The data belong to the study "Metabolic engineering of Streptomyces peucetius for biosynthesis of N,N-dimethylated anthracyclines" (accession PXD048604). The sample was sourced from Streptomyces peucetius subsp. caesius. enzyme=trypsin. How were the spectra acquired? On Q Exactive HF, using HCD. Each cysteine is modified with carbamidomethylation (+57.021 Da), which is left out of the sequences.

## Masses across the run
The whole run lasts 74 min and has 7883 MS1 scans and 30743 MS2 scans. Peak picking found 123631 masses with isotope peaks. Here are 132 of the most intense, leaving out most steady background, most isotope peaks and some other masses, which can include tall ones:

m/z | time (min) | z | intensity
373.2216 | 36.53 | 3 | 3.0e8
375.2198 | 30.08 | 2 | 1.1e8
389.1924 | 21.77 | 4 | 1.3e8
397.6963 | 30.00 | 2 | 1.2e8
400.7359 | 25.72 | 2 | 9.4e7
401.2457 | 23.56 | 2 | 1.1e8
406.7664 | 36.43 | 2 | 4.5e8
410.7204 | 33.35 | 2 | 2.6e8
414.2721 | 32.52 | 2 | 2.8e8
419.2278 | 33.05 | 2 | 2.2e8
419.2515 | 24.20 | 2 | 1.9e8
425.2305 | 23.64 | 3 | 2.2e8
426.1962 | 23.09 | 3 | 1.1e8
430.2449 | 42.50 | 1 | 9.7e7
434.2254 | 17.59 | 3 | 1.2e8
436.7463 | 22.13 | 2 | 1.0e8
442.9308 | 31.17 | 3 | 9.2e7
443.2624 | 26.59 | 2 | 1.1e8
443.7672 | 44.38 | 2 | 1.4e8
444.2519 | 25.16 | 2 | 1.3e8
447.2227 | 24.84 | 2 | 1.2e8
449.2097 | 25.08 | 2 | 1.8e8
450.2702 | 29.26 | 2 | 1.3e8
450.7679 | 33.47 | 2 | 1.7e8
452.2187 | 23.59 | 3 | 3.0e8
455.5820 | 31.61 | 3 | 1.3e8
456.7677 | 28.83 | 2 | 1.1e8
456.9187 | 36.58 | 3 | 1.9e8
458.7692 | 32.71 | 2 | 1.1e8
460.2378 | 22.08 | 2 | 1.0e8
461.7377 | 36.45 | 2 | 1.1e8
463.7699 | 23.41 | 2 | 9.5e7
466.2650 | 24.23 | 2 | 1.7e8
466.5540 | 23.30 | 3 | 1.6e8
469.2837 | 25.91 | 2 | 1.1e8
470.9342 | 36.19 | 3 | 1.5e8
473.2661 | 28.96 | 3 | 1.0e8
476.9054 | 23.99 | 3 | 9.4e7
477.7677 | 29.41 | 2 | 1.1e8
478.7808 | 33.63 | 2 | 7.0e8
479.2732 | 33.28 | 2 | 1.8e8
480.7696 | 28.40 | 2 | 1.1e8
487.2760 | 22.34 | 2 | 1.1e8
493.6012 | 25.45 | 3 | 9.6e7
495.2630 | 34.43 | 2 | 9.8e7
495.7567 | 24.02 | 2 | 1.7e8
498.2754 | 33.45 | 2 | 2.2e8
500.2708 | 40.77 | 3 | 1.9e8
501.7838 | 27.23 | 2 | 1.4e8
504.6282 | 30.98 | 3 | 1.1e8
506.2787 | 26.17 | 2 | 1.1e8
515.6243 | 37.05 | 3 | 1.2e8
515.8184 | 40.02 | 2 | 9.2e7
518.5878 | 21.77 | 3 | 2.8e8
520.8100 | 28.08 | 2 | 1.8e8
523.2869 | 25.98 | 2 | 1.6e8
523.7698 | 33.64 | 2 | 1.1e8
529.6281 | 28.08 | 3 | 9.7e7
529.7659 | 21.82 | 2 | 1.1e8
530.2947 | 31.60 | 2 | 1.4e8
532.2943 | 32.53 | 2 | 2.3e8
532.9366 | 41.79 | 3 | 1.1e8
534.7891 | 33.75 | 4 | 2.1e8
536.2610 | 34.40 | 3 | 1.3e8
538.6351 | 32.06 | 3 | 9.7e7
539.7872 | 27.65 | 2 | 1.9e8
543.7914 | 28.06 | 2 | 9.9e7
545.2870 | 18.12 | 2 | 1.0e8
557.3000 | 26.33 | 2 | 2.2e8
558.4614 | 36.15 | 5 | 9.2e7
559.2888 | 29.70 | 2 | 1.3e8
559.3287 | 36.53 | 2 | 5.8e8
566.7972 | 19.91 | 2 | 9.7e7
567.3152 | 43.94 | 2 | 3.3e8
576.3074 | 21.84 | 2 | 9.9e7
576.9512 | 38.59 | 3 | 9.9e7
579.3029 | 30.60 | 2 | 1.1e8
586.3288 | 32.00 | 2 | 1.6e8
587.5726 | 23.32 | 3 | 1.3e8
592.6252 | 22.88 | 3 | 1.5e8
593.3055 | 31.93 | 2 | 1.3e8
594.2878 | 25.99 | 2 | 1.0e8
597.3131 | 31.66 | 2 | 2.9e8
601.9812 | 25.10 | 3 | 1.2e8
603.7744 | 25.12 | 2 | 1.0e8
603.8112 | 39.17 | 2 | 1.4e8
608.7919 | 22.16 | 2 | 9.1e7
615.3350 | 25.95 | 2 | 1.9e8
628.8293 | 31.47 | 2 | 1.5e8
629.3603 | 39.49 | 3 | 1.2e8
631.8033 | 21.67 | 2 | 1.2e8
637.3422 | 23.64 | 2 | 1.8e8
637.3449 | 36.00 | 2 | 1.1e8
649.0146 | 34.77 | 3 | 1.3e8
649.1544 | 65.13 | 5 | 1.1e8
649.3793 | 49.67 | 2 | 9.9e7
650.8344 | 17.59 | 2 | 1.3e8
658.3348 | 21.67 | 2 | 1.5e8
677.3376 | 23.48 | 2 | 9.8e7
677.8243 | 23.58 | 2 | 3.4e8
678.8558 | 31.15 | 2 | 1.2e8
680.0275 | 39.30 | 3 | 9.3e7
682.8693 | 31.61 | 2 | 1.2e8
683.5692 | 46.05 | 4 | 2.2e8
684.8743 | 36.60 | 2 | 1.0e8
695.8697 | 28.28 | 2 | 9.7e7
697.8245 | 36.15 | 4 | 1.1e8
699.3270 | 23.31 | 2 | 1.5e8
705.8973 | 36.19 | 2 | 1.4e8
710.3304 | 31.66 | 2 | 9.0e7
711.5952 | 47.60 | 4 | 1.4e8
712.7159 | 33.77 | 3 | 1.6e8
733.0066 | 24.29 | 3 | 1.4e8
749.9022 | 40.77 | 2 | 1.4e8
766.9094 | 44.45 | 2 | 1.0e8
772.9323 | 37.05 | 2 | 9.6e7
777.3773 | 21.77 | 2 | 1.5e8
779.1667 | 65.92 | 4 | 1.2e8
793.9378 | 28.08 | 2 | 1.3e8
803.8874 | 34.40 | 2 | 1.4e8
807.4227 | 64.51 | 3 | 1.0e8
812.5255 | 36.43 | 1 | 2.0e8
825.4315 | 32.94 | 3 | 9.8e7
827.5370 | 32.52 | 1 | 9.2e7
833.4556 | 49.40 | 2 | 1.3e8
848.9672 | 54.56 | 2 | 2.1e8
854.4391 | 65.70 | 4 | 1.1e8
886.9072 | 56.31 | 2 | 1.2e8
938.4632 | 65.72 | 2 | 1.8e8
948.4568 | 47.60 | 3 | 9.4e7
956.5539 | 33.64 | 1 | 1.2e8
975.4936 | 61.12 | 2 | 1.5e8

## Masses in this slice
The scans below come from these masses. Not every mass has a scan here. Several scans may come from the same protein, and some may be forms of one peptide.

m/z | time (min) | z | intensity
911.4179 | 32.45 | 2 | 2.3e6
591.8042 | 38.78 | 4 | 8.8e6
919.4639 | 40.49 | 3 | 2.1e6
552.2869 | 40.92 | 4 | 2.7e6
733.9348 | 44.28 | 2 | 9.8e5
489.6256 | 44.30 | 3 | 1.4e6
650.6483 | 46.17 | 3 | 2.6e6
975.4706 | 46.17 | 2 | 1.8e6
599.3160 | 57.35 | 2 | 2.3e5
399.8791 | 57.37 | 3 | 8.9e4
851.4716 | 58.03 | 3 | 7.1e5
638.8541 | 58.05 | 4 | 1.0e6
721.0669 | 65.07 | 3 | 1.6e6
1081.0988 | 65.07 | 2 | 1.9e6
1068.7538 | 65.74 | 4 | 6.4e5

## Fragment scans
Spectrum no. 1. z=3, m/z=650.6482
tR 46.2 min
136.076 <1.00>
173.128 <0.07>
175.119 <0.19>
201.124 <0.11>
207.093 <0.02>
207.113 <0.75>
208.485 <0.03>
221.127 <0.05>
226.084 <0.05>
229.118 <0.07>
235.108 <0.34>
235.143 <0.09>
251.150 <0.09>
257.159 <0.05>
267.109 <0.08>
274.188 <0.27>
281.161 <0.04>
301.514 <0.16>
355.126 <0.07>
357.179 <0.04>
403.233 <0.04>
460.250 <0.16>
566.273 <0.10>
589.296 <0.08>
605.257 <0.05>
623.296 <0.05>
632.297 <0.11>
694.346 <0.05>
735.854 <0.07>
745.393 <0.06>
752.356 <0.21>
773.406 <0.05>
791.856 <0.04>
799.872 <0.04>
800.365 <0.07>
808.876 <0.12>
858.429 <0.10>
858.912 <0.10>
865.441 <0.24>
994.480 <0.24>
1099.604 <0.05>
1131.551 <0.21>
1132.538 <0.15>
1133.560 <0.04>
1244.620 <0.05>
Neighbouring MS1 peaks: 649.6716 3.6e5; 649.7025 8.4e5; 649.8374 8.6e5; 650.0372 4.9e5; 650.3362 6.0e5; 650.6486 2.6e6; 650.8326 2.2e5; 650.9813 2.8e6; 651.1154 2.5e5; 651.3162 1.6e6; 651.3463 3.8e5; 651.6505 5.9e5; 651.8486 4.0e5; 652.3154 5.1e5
Ions assigned: 175.119 = y1; 274.188 = y2; 403.233 = y3; 460.250 = y4; 589.296 = y5; 752.356 = y6; 865.441 = y7; 994.480 = y8; 1131.551 = y9; 566.273 = y9^2; 1244.620 = y10; 808.876 = y13^2; 858.429 = y14^2; 235.108 = b2; 257.159 = y2-17; 735.854 = y12-17^2; 799.872 = y13-18^2; 800.365 = y13-17^2; 207.113 = a2; 201.124 = int VE-28; 229.118 = int VE; 251.150 = int LH; 267.109 = int HE; 357.179 = int VEQ; 136.076 = imm. Y
Suggested sequence: AYVEQDLHELYEGEVR [very strong, 99%]

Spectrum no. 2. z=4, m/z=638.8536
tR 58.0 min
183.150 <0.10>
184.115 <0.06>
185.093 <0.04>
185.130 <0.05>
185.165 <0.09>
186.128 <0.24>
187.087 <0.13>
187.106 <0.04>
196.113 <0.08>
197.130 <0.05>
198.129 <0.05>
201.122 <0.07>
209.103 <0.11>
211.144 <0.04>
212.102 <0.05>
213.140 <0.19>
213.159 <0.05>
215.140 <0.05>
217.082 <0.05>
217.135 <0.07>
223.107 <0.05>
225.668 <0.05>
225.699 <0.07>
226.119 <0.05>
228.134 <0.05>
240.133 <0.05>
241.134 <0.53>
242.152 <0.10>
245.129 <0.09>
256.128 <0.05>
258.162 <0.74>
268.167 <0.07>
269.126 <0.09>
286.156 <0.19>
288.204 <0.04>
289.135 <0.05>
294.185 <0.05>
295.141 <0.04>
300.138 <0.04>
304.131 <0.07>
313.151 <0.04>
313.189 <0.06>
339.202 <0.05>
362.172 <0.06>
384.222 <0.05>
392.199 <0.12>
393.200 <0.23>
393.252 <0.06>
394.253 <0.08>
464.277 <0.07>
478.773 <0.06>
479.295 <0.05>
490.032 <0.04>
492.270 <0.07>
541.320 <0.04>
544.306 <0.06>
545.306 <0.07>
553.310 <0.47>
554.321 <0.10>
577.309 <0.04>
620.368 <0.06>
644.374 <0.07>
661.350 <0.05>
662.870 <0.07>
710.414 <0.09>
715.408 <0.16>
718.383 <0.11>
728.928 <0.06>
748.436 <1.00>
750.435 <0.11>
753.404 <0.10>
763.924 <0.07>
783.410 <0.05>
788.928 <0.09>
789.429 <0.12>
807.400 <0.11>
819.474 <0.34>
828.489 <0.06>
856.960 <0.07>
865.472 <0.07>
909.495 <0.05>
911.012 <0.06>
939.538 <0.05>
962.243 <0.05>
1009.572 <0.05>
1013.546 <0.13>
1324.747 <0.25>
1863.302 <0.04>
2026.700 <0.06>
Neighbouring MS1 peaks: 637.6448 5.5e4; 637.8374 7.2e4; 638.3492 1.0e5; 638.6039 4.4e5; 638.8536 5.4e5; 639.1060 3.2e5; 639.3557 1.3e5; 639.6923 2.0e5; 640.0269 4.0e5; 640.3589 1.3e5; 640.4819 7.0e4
Ions assigned: 288.204 = y2; 748.436 = y6; 819.474 = y7; 478.773 = y8^2; 1013.546 = y9; 1324.747 = y12; 911.012 = y17^2; 939.538 = y18^2; 718.383 = y21^3; 286.156 = b2; 662.870 = b13^2; 710.414 = y13-18^2; 789.429 = b16-18^2; 258.162 = a2; 212.102 = int GPG; 256.128 = int PGT; 313.151 = int GPGT; 362.172 = int PYT; 384.222 = int PGTK; 577.309 = int PTLGHA
Suggested sequence: WVLGSMGPGTKLPTLGHAPYTVLR at M+1 [strong, 90%]

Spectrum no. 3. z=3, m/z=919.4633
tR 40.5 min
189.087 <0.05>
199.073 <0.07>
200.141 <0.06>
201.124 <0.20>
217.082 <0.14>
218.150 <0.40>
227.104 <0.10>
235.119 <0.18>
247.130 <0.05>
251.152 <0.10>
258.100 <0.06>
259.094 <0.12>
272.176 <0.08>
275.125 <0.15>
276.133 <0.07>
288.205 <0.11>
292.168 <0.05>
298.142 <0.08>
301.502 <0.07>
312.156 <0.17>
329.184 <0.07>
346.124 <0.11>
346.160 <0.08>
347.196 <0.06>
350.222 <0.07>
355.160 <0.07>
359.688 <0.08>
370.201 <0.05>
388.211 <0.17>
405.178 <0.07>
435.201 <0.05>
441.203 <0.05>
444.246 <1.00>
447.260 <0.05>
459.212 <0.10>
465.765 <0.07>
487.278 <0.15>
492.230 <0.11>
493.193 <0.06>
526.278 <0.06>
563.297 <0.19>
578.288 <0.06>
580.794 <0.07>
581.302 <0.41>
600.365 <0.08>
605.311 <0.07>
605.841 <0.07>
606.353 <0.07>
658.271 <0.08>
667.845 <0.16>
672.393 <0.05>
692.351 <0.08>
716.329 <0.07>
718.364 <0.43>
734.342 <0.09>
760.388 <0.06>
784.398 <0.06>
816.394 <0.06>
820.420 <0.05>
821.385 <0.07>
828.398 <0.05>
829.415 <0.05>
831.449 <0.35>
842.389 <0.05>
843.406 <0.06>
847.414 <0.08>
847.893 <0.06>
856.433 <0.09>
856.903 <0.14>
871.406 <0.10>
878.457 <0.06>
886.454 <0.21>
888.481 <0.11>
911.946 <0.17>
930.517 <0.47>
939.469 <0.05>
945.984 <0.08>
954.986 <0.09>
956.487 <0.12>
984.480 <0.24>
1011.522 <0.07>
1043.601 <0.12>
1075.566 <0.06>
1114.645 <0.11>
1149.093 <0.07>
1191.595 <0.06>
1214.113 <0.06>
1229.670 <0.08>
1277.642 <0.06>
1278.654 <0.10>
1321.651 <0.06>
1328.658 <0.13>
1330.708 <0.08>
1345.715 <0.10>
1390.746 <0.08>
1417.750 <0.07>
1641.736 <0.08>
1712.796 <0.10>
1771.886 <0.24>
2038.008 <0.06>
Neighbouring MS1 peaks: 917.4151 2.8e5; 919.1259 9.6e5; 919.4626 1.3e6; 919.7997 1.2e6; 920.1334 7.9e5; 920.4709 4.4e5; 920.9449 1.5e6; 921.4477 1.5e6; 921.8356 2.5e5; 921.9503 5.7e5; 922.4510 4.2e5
Ions assigned: 218.150 = y2; 347.196 = y3; 444.246 = y4; 581.302 = y5; 718.364 = y6; 359.688 = y6^2; 831.449 = y7; 930.517 = y8; 465.765 = y8^2; 1043.601 = y9; 1114.645 = y10; 1229.670 = y11; 1330.708 = y12; 1417.750 = y13; 1771.886 = y16; 886.454 = y16^2; 954.986 = y17^2; 1011.522 = y18^2; 1075.566 = y19^2; 1149.093 = y20^2; 1321.651 = y23^2; 201.124 = b2; 459.212 = b4; 734.342 = b6; 847.414 = b7; 984.480 = b8; 1641.736 = b14; 821.385 = b14^2; 1712.796 = b15; 856.903 = b15^2; 2038.008 = b18; 200.141 = y2-18; 329.184 = y3-18; 563.297 = y5-18; 945.984 = y17-18^2; 312.156 = b3-18; 441.203 = b4-18; 716.329 = b6-18; 829.415 = b7-18; 847.893 = b15-18^2; 956.487 = a8; 189.087 = int ST; 199.073 = int SE-18; 217.082 = int SE; 227.104 = int PE; 235.119 = int HP; 247.130 = int HH-28; 251.152 = int LH; 259.094 = int EE; 275.125 = int HH; 276.133 = int FQ; 298.142 = int PEA; 346.124 = int SEE; 350.222 = int VIH; 355.160 = int PEQ; 388.211 = int IHH; 405.178 = int EFQ; 435.201 = int HPEA; 487.278 = int VIHH; 493.193 = int SEEF; 526.278 = int FQLH; 658.271 = int PEQSTD
Suggested sequence: LSEEFQLHPEQSTDAIVIHHPEAK at M+1 [very strong, 99%]

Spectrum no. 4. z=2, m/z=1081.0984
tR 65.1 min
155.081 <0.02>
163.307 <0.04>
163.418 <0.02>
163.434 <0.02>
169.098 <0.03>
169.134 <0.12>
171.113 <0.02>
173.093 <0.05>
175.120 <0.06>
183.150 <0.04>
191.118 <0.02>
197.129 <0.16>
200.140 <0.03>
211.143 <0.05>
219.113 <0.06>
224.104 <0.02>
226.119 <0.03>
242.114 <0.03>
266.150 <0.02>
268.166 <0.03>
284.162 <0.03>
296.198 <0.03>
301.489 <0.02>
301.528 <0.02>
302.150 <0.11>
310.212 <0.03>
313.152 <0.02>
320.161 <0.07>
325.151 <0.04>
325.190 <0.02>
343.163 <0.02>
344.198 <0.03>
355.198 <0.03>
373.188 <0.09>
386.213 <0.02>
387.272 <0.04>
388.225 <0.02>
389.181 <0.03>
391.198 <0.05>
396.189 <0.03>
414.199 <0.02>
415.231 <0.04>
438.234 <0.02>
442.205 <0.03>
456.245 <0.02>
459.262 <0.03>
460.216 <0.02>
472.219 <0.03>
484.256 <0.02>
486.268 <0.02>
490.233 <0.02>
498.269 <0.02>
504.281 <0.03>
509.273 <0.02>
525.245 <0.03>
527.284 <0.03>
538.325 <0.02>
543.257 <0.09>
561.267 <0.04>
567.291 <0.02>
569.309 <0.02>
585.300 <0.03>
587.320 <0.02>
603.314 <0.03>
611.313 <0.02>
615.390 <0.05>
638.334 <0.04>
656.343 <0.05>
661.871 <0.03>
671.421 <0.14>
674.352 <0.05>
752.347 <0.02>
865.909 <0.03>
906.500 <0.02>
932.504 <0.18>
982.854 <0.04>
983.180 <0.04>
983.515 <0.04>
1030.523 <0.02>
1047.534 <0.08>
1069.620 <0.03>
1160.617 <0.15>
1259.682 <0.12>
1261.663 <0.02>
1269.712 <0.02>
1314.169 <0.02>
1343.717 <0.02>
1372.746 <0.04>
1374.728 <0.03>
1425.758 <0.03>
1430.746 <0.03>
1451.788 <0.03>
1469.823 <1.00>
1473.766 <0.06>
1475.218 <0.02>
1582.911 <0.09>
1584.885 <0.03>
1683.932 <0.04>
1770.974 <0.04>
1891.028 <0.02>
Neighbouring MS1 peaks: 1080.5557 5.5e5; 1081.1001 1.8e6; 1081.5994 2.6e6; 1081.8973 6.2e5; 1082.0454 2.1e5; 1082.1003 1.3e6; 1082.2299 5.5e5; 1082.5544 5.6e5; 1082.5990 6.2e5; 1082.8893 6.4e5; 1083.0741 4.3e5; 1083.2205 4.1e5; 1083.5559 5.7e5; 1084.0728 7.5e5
Ions assigned: 175.120 = y1; 387.272 = y3; 615.390 = y5; 932.504 = y8; 1047.534 = y9; 1160.617 = y10; 1259.682 = y11; 1469.823 = y13; 1582.911 = y14; 1770.974 = y16; 219.113 = b2; 320.161 = b3; 391.198 = b4; 302.150 = b3-18; 373.188 = b4-18; 460.216 = b5-18; 561.267 = b6-18; 674.352 = b7-18; 191.118 = a2; 155.081 = int AT-18; 173.093 = int AT; 183.150 = int LP-28; 211.143 = int LP; 310.212 = int PIV; 538.325 = int PIVLD
Suggested sequence: FATASTLPIVLDSTEVEVIR [very strong, 99%]

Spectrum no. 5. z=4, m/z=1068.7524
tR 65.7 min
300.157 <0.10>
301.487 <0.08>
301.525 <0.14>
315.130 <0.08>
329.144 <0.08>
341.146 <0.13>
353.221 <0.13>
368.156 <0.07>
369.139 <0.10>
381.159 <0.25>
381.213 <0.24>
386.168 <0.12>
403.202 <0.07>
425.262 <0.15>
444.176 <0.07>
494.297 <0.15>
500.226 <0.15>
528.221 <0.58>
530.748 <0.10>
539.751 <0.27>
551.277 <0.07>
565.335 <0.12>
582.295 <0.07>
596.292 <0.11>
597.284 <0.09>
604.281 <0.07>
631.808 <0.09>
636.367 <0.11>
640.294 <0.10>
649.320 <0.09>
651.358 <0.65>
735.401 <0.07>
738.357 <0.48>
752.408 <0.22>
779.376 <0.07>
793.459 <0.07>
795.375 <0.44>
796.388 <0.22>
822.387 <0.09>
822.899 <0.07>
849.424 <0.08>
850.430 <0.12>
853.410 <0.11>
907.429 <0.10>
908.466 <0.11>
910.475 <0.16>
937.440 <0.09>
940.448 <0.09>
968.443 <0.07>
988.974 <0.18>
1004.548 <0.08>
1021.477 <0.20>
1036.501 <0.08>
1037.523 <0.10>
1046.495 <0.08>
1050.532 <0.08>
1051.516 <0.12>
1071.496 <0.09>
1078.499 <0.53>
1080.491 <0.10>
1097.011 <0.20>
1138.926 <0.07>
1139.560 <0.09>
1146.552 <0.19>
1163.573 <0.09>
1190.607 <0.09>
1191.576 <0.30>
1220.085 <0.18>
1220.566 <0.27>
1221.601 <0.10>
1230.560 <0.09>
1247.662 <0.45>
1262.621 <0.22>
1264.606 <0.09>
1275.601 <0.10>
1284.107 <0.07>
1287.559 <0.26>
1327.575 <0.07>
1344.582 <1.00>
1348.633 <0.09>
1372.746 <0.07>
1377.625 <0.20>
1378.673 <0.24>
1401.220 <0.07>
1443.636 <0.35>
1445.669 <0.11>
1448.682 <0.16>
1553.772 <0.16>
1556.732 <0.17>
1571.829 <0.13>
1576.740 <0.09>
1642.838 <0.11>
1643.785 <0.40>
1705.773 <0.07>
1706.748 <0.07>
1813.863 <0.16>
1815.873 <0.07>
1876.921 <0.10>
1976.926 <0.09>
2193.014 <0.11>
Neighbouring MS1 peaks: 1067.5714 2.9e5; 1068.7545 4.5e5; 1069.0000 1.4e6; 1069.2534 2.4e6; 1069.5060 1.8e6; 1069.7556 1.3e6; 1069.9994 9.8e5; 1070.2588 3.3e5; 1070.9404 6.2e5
Ions assigned: 425.262 = y3; 651.358 = y5; 752.408 = y6; 910.475 = y8; 1287.559 = y11; 1344.582 = y12; 1443.636 = y13; 1556.732 = y14; 1643.785 = y15; 822.387 = y15^2; 1813.863 = y17; 907.429 = y17^2; 1976.926 = y18; 988.974 = y18^2; 1046.495 = y19^2; 2193.014 = y20; 1097.011 = y20^2; 1146.552 = y21^2; 1220.085 = y22^2; 1284.107 = y23^2; 1348.633 = y24^2; 381.159 = b4; 528.221 = b5; 738.357 = b7; 795.375 = b8; 1021.477 = b10; 1078.499 = b11; 539.751 = b11^2; 1191.576 = b12; 596.292 = b12^2; 1262.621 = b13; 631.808 = b13^2; 1377.625 = b14; 1448.682 = b15; 1576.740 = b16; 1705.773 = b17; 853.410 = b17^2; 1327.575 = y12-17; 1275.601 = y23-17^2; 1815.873 = y34-17^2; 530.748 = b11-18^2; 500.226 = a5; 300.157 = int EGL; 315.130 = int DAQ; 329.144 = int AQE; 341.146 = int GPEG; 368.156 = int QEQ-18; 386.168 = int QEQ; 444.176 = int DAQE
Suggested sequence: DGAHFPLGPEGLADAQEQFVTDYGLSLVGGCCGTTPEHLR [very strong, 99%]

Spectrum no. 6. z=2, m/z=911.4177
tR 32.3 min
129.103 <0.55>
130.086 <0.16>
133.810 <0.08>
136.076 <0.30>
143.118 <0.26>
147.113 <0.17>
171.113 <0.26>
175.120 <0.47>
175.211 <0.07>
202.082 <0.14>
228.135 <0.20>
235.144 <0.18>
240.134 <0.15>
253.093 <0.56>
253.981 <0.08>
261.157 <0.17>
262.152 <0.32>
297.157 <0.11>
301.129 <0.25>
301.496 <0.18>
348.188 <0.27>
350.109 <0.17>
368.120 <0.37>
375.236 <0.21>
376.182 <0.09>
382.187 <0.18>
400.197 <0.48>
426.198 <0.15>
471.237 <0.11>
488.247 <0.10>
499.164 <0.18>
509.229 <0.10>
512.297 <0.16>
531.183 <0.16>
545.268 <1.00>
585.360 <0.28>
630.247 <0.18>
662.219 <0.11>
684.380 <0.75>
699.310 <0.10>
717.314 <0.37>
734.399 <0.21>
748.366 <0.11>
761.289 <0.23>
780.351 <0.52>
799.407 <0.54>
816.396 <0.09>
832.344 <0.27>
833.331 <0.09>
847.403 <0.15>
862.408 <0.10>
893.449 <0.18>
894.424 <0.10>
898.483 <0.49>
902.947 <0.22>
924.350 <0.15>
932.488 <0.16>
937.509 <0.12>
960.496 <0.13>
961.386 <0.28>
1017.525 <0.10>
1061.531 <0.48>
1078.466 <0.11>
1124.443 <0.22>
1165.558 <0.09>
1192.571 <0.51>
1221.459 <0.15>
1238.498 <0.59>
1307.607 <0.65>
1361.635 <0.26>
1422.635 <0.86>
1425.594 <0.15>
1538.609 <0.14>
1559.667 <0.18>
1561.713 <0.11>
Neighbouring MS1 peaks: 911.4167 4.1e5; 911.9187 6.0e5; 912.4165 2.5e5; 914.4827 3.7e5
Ions assigned: 175.120 = y1; 262.152 = y2; 488.247 = y4; 545.268 = y5; 717.314 = y7; 832.344 = y8; 961.386 = y9; 1124.443 = y10; 1238.498 = y11; 171.113 = b2; 699.310 = y7-18; 1221.459 = y11-17; 143.118 = a2; 136.076 = imm. Y
Suggested sequence: AVINSVNYEDGDGPESR [very strong, 99%]

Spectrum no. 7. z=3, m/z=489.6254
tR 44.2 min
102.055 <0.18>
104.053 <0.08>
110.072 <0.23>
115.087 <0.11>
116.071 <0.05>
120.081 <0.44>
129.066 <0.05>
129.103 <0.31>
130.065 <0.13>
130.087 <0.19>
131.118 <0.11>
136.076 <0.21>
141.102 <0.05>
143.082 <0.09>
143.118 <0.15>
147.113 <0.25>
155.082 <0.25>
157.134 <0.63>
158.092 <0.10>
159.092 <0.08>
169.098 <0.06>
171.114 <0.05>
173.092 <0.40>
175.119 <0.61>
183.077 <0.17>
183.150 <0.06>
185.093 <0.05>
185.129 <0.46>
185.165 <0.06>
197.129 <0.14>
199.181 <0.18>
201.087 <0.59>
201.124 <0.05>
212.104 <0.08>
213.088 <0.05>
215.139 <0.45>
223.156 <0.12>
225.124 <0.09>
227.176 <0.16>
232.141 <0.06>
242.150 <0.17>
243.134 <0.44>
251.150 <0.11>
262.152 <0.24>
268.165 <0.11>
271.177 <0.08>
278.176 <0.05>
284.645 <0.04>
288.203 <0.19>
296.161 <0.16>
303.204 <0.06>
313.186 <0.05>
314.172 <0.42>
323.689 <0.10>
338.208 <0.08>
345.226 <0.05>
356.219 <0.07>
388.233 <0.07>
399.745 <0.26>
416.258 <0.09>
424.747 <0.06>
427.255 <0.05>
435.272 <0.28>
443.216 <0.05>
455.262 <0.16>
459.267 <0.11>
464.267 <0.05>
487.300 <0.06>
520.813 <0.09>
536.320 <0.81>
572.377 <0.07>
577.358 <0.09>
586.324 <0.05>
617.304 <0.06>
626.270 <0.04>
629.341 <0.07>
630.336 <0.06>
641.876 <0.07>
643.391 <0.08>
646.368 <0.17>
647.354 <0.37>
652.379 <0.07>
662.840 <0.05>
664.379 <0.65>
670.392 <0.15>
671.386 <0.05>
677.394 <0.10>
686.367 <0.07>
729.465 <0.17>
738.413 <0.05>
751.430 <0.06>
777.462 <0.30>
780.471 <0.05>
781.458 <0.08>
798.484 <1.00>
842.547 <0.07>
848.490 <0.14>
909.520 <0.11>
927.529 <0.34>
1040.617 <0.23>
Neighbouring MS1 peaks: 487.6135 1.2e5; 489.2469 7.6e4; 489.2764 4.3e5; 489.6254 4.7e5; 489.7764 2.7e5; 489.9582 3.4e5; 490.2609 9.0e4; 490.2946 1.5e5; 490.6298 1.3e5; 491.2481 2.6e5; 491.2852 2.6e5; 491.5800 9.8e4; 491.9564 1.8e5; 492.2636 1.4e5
Ions assigned: 147.113 = y1; 303.204 = y3; 798.484 = y7; 399.745 = y7^2; 927.529 = y8; 464.267 = y8^2; 1040.617 = y9; 520.813 = y9^2; 577.358 = y10^2; 641.876 = y11^2; 677.394 = y12^2; 185.129 = b2; 314.172 = b3; 427.255 = b4; 129.103 = y1-18; 130.087 = y1-17; 780.471 = y7-18; 781.458 = y7-17; 909.520 = y8-18; 455.262 = y8-18^2; 296.161 = b3-18; 652.379 = b12-17^2; 157.134 = a2; 338.208 = int ELL-18; 356.219 = int ELL; 102.055 = imm. E
Suggested sequence: IAELLEPERIGVK [very strong, 99%]

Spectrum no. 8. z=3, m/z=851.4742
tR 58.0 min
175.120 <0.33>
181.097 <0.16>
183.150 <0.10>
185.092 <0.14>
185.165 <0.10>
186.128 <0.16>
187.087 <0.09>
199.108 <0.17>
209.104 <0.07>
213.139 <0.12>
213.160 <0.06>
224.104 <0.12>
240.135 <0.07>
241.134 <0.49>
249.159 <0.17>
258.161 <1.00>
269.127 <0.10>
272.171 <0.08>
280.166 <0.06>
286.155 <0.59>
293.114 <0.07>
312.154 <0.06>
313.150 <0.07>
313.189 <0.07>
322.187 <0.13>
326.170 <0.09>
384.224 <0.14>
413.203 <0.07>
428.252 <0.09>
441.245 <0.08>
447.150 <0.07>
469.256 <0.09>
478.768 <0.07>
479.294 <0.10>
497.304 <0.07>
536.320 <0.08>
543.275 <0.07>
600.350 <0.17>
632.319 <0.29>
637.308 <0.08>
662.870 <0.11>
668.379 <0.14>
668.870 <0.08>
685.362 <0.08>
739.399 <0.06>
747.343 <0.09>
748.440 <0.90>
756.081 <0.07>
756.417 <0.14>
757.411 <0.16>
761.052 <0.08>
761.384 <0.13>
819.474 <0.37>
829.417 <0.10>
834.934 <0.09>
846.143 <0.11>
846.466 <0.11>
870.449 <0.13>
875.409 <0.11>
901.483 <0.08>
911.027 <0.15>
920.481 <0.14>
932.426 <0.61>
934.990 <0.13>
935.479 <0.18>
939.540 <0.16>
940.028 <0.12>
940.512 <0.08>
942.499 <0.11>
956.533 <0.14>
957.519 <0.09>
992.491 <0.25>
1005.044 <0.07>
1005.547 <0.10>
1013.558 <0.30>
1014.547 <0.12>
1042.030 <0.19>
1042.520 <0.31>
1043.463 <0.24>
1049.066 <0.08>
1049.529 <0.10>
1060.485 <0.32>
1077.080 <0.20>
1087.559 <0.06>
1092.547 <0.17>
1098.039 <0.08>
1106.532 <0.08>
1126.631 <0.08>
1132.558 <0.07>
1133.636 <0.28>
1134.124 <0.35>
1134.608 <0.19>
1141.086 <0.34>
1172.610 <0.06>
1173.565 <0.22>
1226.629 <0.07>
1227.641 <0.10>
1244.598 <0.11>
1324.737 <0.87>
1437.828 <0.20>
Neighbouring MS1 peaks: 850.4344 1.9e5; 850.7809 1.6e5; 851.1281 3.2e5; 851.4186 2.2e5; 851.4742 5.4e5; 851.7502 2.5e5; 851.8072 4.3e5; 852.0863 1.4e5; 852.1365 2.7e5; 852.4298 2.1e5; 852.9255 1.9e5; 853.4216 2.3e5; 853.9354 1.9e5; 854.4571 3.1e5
Ions assigned: 175.120 = y1; 748.440 = y6; 819.474 = y7; 956.533 = y8; 478.768 = y8^2; 1013.558 = y9; 1126.631 = y10; 1324.737 = y12; 1437.828 = y13; 911.027 = y17^2; 939.540 = y18^2; 1005.044 = y19^2; 1077.080 = y21^2; 1133.636 = y22^2; 756.081 = y22^3; 286.155 = b2; 1227.641 = b12; 662.870 = b13^2; 942.499 = b19-17^2; 258.161 = a2; 313.150 = int GPGT; 384.224 = int PGTK; 756.417 = y22^3 M+1; 1005.547 = y19^2 M+1
Suggested sequence: WVLGSMGPGTKLPTLGHAPYTVLR at M+1 [very strong, 99%]

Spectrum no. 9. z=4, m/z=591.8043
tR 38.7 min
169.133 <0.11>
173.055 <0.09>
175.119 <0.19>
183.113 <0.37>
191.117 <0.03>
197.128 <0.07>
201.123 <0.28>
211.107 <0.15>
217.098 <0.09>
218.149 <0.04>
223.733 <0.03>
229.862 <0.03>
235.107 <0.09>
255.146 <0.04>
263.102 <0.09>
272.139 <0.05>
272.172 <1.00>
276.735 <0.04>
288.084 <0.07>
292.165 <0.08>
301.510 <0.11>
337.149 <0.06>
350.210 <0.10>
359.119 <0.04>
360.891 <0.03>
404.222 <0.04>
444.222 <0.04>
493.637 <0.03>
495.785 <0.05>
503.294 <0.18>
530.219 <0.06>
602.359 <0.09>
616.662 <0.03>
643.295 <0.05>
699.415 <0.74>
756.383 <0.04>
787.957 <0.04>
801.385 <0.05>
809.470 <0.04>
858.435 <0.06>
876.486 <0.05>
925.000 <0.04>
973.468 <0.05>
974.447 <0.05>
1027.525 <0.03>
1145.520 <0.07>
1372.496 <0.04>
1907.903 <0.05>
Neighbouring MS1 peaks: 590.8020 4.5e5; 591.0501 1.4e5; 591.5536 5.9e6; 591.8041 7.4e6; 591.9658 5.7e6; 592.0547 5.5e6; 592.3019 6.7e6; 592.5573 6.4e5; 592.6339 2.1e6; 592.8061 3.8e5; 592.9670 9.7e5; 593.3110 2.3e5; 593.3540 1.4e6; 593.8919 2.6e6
Ions assigned: 175.119 = y1; 272.172 = y2; 173.055 = b2; 288.084 = b3; 973.468 = b18^2; 255.146 = y2-17; 359.119 = int DDGA
Suggested sequence: GDDLIILGDDGAERTRFTFPR [moderate, 65%]

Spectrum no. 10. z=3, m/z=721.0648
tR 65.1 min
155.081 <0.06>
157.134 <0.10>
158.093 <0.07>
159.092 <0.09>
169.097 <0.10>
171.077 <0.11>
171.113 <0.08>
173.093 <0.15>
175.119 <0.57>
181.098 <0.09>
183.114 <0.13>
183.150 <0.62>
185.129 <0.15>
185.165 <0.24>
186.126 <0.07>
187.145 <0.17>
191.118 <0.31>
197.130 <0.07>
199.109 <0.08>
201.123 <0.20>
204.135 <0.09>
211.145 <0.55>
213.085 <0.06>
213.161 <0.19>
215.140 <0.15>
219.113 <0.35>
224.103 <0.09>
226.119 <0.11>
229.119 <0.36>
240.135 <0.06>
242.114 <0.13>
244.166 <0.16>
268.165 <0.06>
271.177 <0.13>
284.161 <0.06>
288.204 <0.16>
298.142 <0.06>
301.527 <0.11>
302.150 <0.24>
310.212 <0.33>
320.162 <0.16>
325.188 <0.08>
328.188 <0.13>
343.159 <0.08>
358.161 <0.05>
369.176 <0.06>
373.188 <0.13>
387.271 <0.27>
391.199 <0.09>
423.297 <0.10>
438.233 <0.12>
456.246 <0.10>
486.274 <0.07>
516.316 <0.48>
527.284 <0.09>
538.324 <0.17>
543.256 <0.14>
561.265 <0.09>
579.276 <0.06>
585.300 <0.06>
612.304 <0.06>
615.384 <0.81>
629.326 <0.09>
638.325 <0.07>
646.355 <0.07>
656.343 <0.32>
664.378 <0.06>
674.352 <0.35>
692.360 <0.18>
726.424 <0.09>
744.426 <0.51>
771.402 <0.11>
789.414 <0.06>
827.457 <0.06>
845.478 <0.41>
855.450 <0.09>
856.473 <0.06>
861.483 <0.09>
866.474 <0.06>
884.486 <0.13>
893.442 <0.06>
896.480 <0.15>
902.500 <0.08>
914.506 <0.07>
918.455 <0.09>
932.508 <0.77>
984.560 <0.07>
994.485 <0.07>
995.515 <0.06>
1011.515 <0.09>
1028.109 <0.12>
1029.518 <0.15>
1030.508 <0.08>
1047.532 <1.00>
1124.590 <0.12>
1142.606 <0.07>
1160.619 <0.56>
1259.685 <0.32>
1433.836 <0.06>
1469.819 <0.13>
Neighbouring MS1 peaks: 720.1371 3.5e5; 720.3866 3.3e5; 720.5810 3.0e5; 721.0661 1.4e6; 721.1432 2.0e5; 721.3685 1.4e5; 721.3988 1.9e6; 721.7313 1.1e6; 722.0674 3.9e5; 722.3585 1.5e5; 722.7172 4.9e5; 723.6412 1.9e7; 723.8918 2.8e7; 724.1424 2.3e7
Same neutral mass as scan 4, in a different charge state and at about the same time. Shared peaks include that scan's y1, y3, y5, y8, y9, y10, y11 and y13.
Ions assigned: 175.119 = y1; 288.204 = y2; 387.271 = y3; 516.316 = y4; 615.384 = y5; 744.426 = y6; 845.478 = y7; 932.508 = y8; 1047.532 = y9; 1160.619 = y10; 1259.685 = y11; 1469.819 = y13; 219.113 = b2; 320.162 = b3; 391.199 = b4; 579.276 = b6; 692.360 = b7; 789.414 = b8; 902.500 = b9; 158.093 = y1-17; 271.177 = y2-17; 827.457 = y7-18; 1029.518 = y9-18; 1030.508 = y9-17; 1142.606 = y10-18; 302.150 = b3-18; 373.188 = b4-18; 561.265 = b6-18; 674.352 = b7-18; 771.402 = b8-18; 884.486 = b9-18; 191.118 = a2; 155.081 = int AT-18; 173.093 = int AT; 183.150 = int LP-28; 185.165 = int IV-28; 187.145 = int TL-28; 197.130 = int TL-18; 201.123 = int LD-28; 211.145 = int LP; 213.161 = int IV; 215.140 = int TL; 229.119 = int LD; 310.212 = int PIV; 328.188 = int VLD; 358.161 = int EVE; 423.297 = int LPIV; 538.324 = int PIVLD
Suggested sequence: FATASTLPIVLDSTEVEVIR [very strong, 99%]

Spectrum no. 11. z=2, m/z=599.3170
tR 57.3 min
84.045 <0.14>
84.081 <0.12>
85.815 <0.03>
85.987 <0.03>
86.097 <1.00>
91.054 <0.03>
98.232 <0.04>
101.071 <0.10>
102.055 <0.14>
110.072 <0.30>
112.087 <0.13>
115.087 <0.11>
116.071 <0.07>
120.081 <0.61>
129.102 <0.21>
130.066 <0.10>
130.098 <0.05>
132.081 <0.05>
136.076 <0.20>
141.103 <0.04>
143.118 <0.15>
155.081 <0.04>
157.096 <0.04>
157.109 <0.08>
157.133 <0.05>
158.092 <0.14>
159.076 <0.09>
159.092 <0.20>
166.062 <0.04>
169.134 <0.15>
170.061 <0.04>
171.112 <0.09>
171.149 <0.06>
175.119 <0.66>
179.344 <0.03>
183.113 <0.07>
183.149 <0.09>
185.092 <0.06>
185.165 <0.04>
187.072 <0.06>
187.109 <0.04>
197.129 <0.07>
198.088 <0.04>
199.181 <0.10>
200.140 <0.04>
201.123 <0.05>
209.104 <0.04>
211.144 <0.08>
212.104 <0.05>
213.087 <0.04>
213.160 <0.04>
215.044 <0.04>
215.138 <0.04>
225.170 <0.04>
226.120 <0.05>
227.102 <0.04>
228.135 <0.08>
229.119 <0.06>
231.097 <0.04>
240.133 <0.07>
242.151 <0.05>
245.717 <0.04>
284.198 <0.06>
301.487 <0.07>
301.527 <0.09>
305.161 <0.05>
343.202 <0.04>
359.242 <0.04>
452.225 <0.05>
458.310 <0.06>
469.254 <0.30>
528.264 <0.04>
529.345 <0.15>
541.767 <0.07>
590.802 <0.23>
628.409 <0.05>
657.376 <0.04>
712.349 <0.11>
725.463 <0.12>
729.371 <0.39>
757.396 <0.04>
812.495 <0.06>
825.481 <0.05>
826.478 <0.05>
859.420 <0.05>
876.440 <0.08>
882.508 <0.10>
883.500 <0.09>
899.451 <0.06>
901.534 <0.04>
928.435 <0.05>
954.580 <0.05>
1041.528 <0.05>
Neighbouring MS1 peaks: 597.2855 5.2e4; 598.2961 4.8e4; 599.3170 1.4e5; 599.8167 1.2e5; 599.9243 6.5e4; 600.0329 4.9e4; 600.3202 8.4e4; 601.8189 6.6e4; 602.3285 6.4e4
Ions assigned: 175.119 = y1; 469.254 = y3; 928.435 = y7; 1041.528 = y8; 729.371 = b6; 876.440 = b7; 157.109 = y1-18; 158.092 = y1-17; 305.161 = y2-17; 452.225 = y3-17; 712.349 = b6-17; 859.420 = b7-17; 590.802 = p-17^2; 86.097 = imm. L/I; 112.087 = imm. R-17; 120.081 = imm. F
Suggested sequence: RLCLADFFR [very strong, 98%]

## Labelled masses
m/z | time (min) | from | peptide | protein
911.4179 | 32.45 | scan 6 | AVINSVNYEDGDGPESR | metH
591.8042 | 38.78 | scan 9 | GDDLIILGDDGAERTRFTFPR (uncertain) | metH, if the peptide is right
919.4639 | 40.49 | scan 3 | LSEEFQLHPEQSTDAIVIHHPEAK at M+1 | metH
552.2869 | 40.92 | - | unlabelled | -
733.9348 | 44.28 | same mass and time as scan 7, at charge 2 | IAELLEPERIGVK | metH
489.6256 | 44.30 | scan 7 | IAELLEPERIGVK | metH
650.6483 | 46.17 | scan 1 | AYVEQDLHELYEGEVR | metH
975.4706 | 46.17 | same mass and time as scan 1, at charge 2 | AYVEQDLHELYEGEVR | metH
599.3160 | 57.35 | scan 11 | RLCLADFFR | metH
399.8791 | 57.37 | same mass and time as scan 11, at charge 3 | RLCLADFFR | metH
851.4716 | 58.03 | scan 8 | WVLGSMGPGTKLPTLGHAPYTVLR at M+1 | metH
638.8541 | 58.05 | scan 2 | WVLGSMGPGTKLPTLGHAPYTVLR at M+1 | metH
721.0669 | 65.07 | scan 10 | FATASTLPIVLDSTEVEVIR | metH
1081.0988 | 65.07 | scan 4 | FATASTLPIVLDSTEVEVIR | metH
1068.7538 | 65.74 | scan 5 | DGAHFPLGPEGLADAQEQFVTDYGLSLVGGCCGTTPEHLR | metH

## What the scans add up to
- Scans 1, 2, 3, 4, 5, 6, 7, 8, 10 and 11: 8 peptides of Methionine synthase (metH, A0ABY6I2M6). These scans cover residues 128-151, 273-312, 413-432, 442-458, 830-845, 1019-1027 and 1129-1165 of its 1170 residues. Scan 9 may belong here too.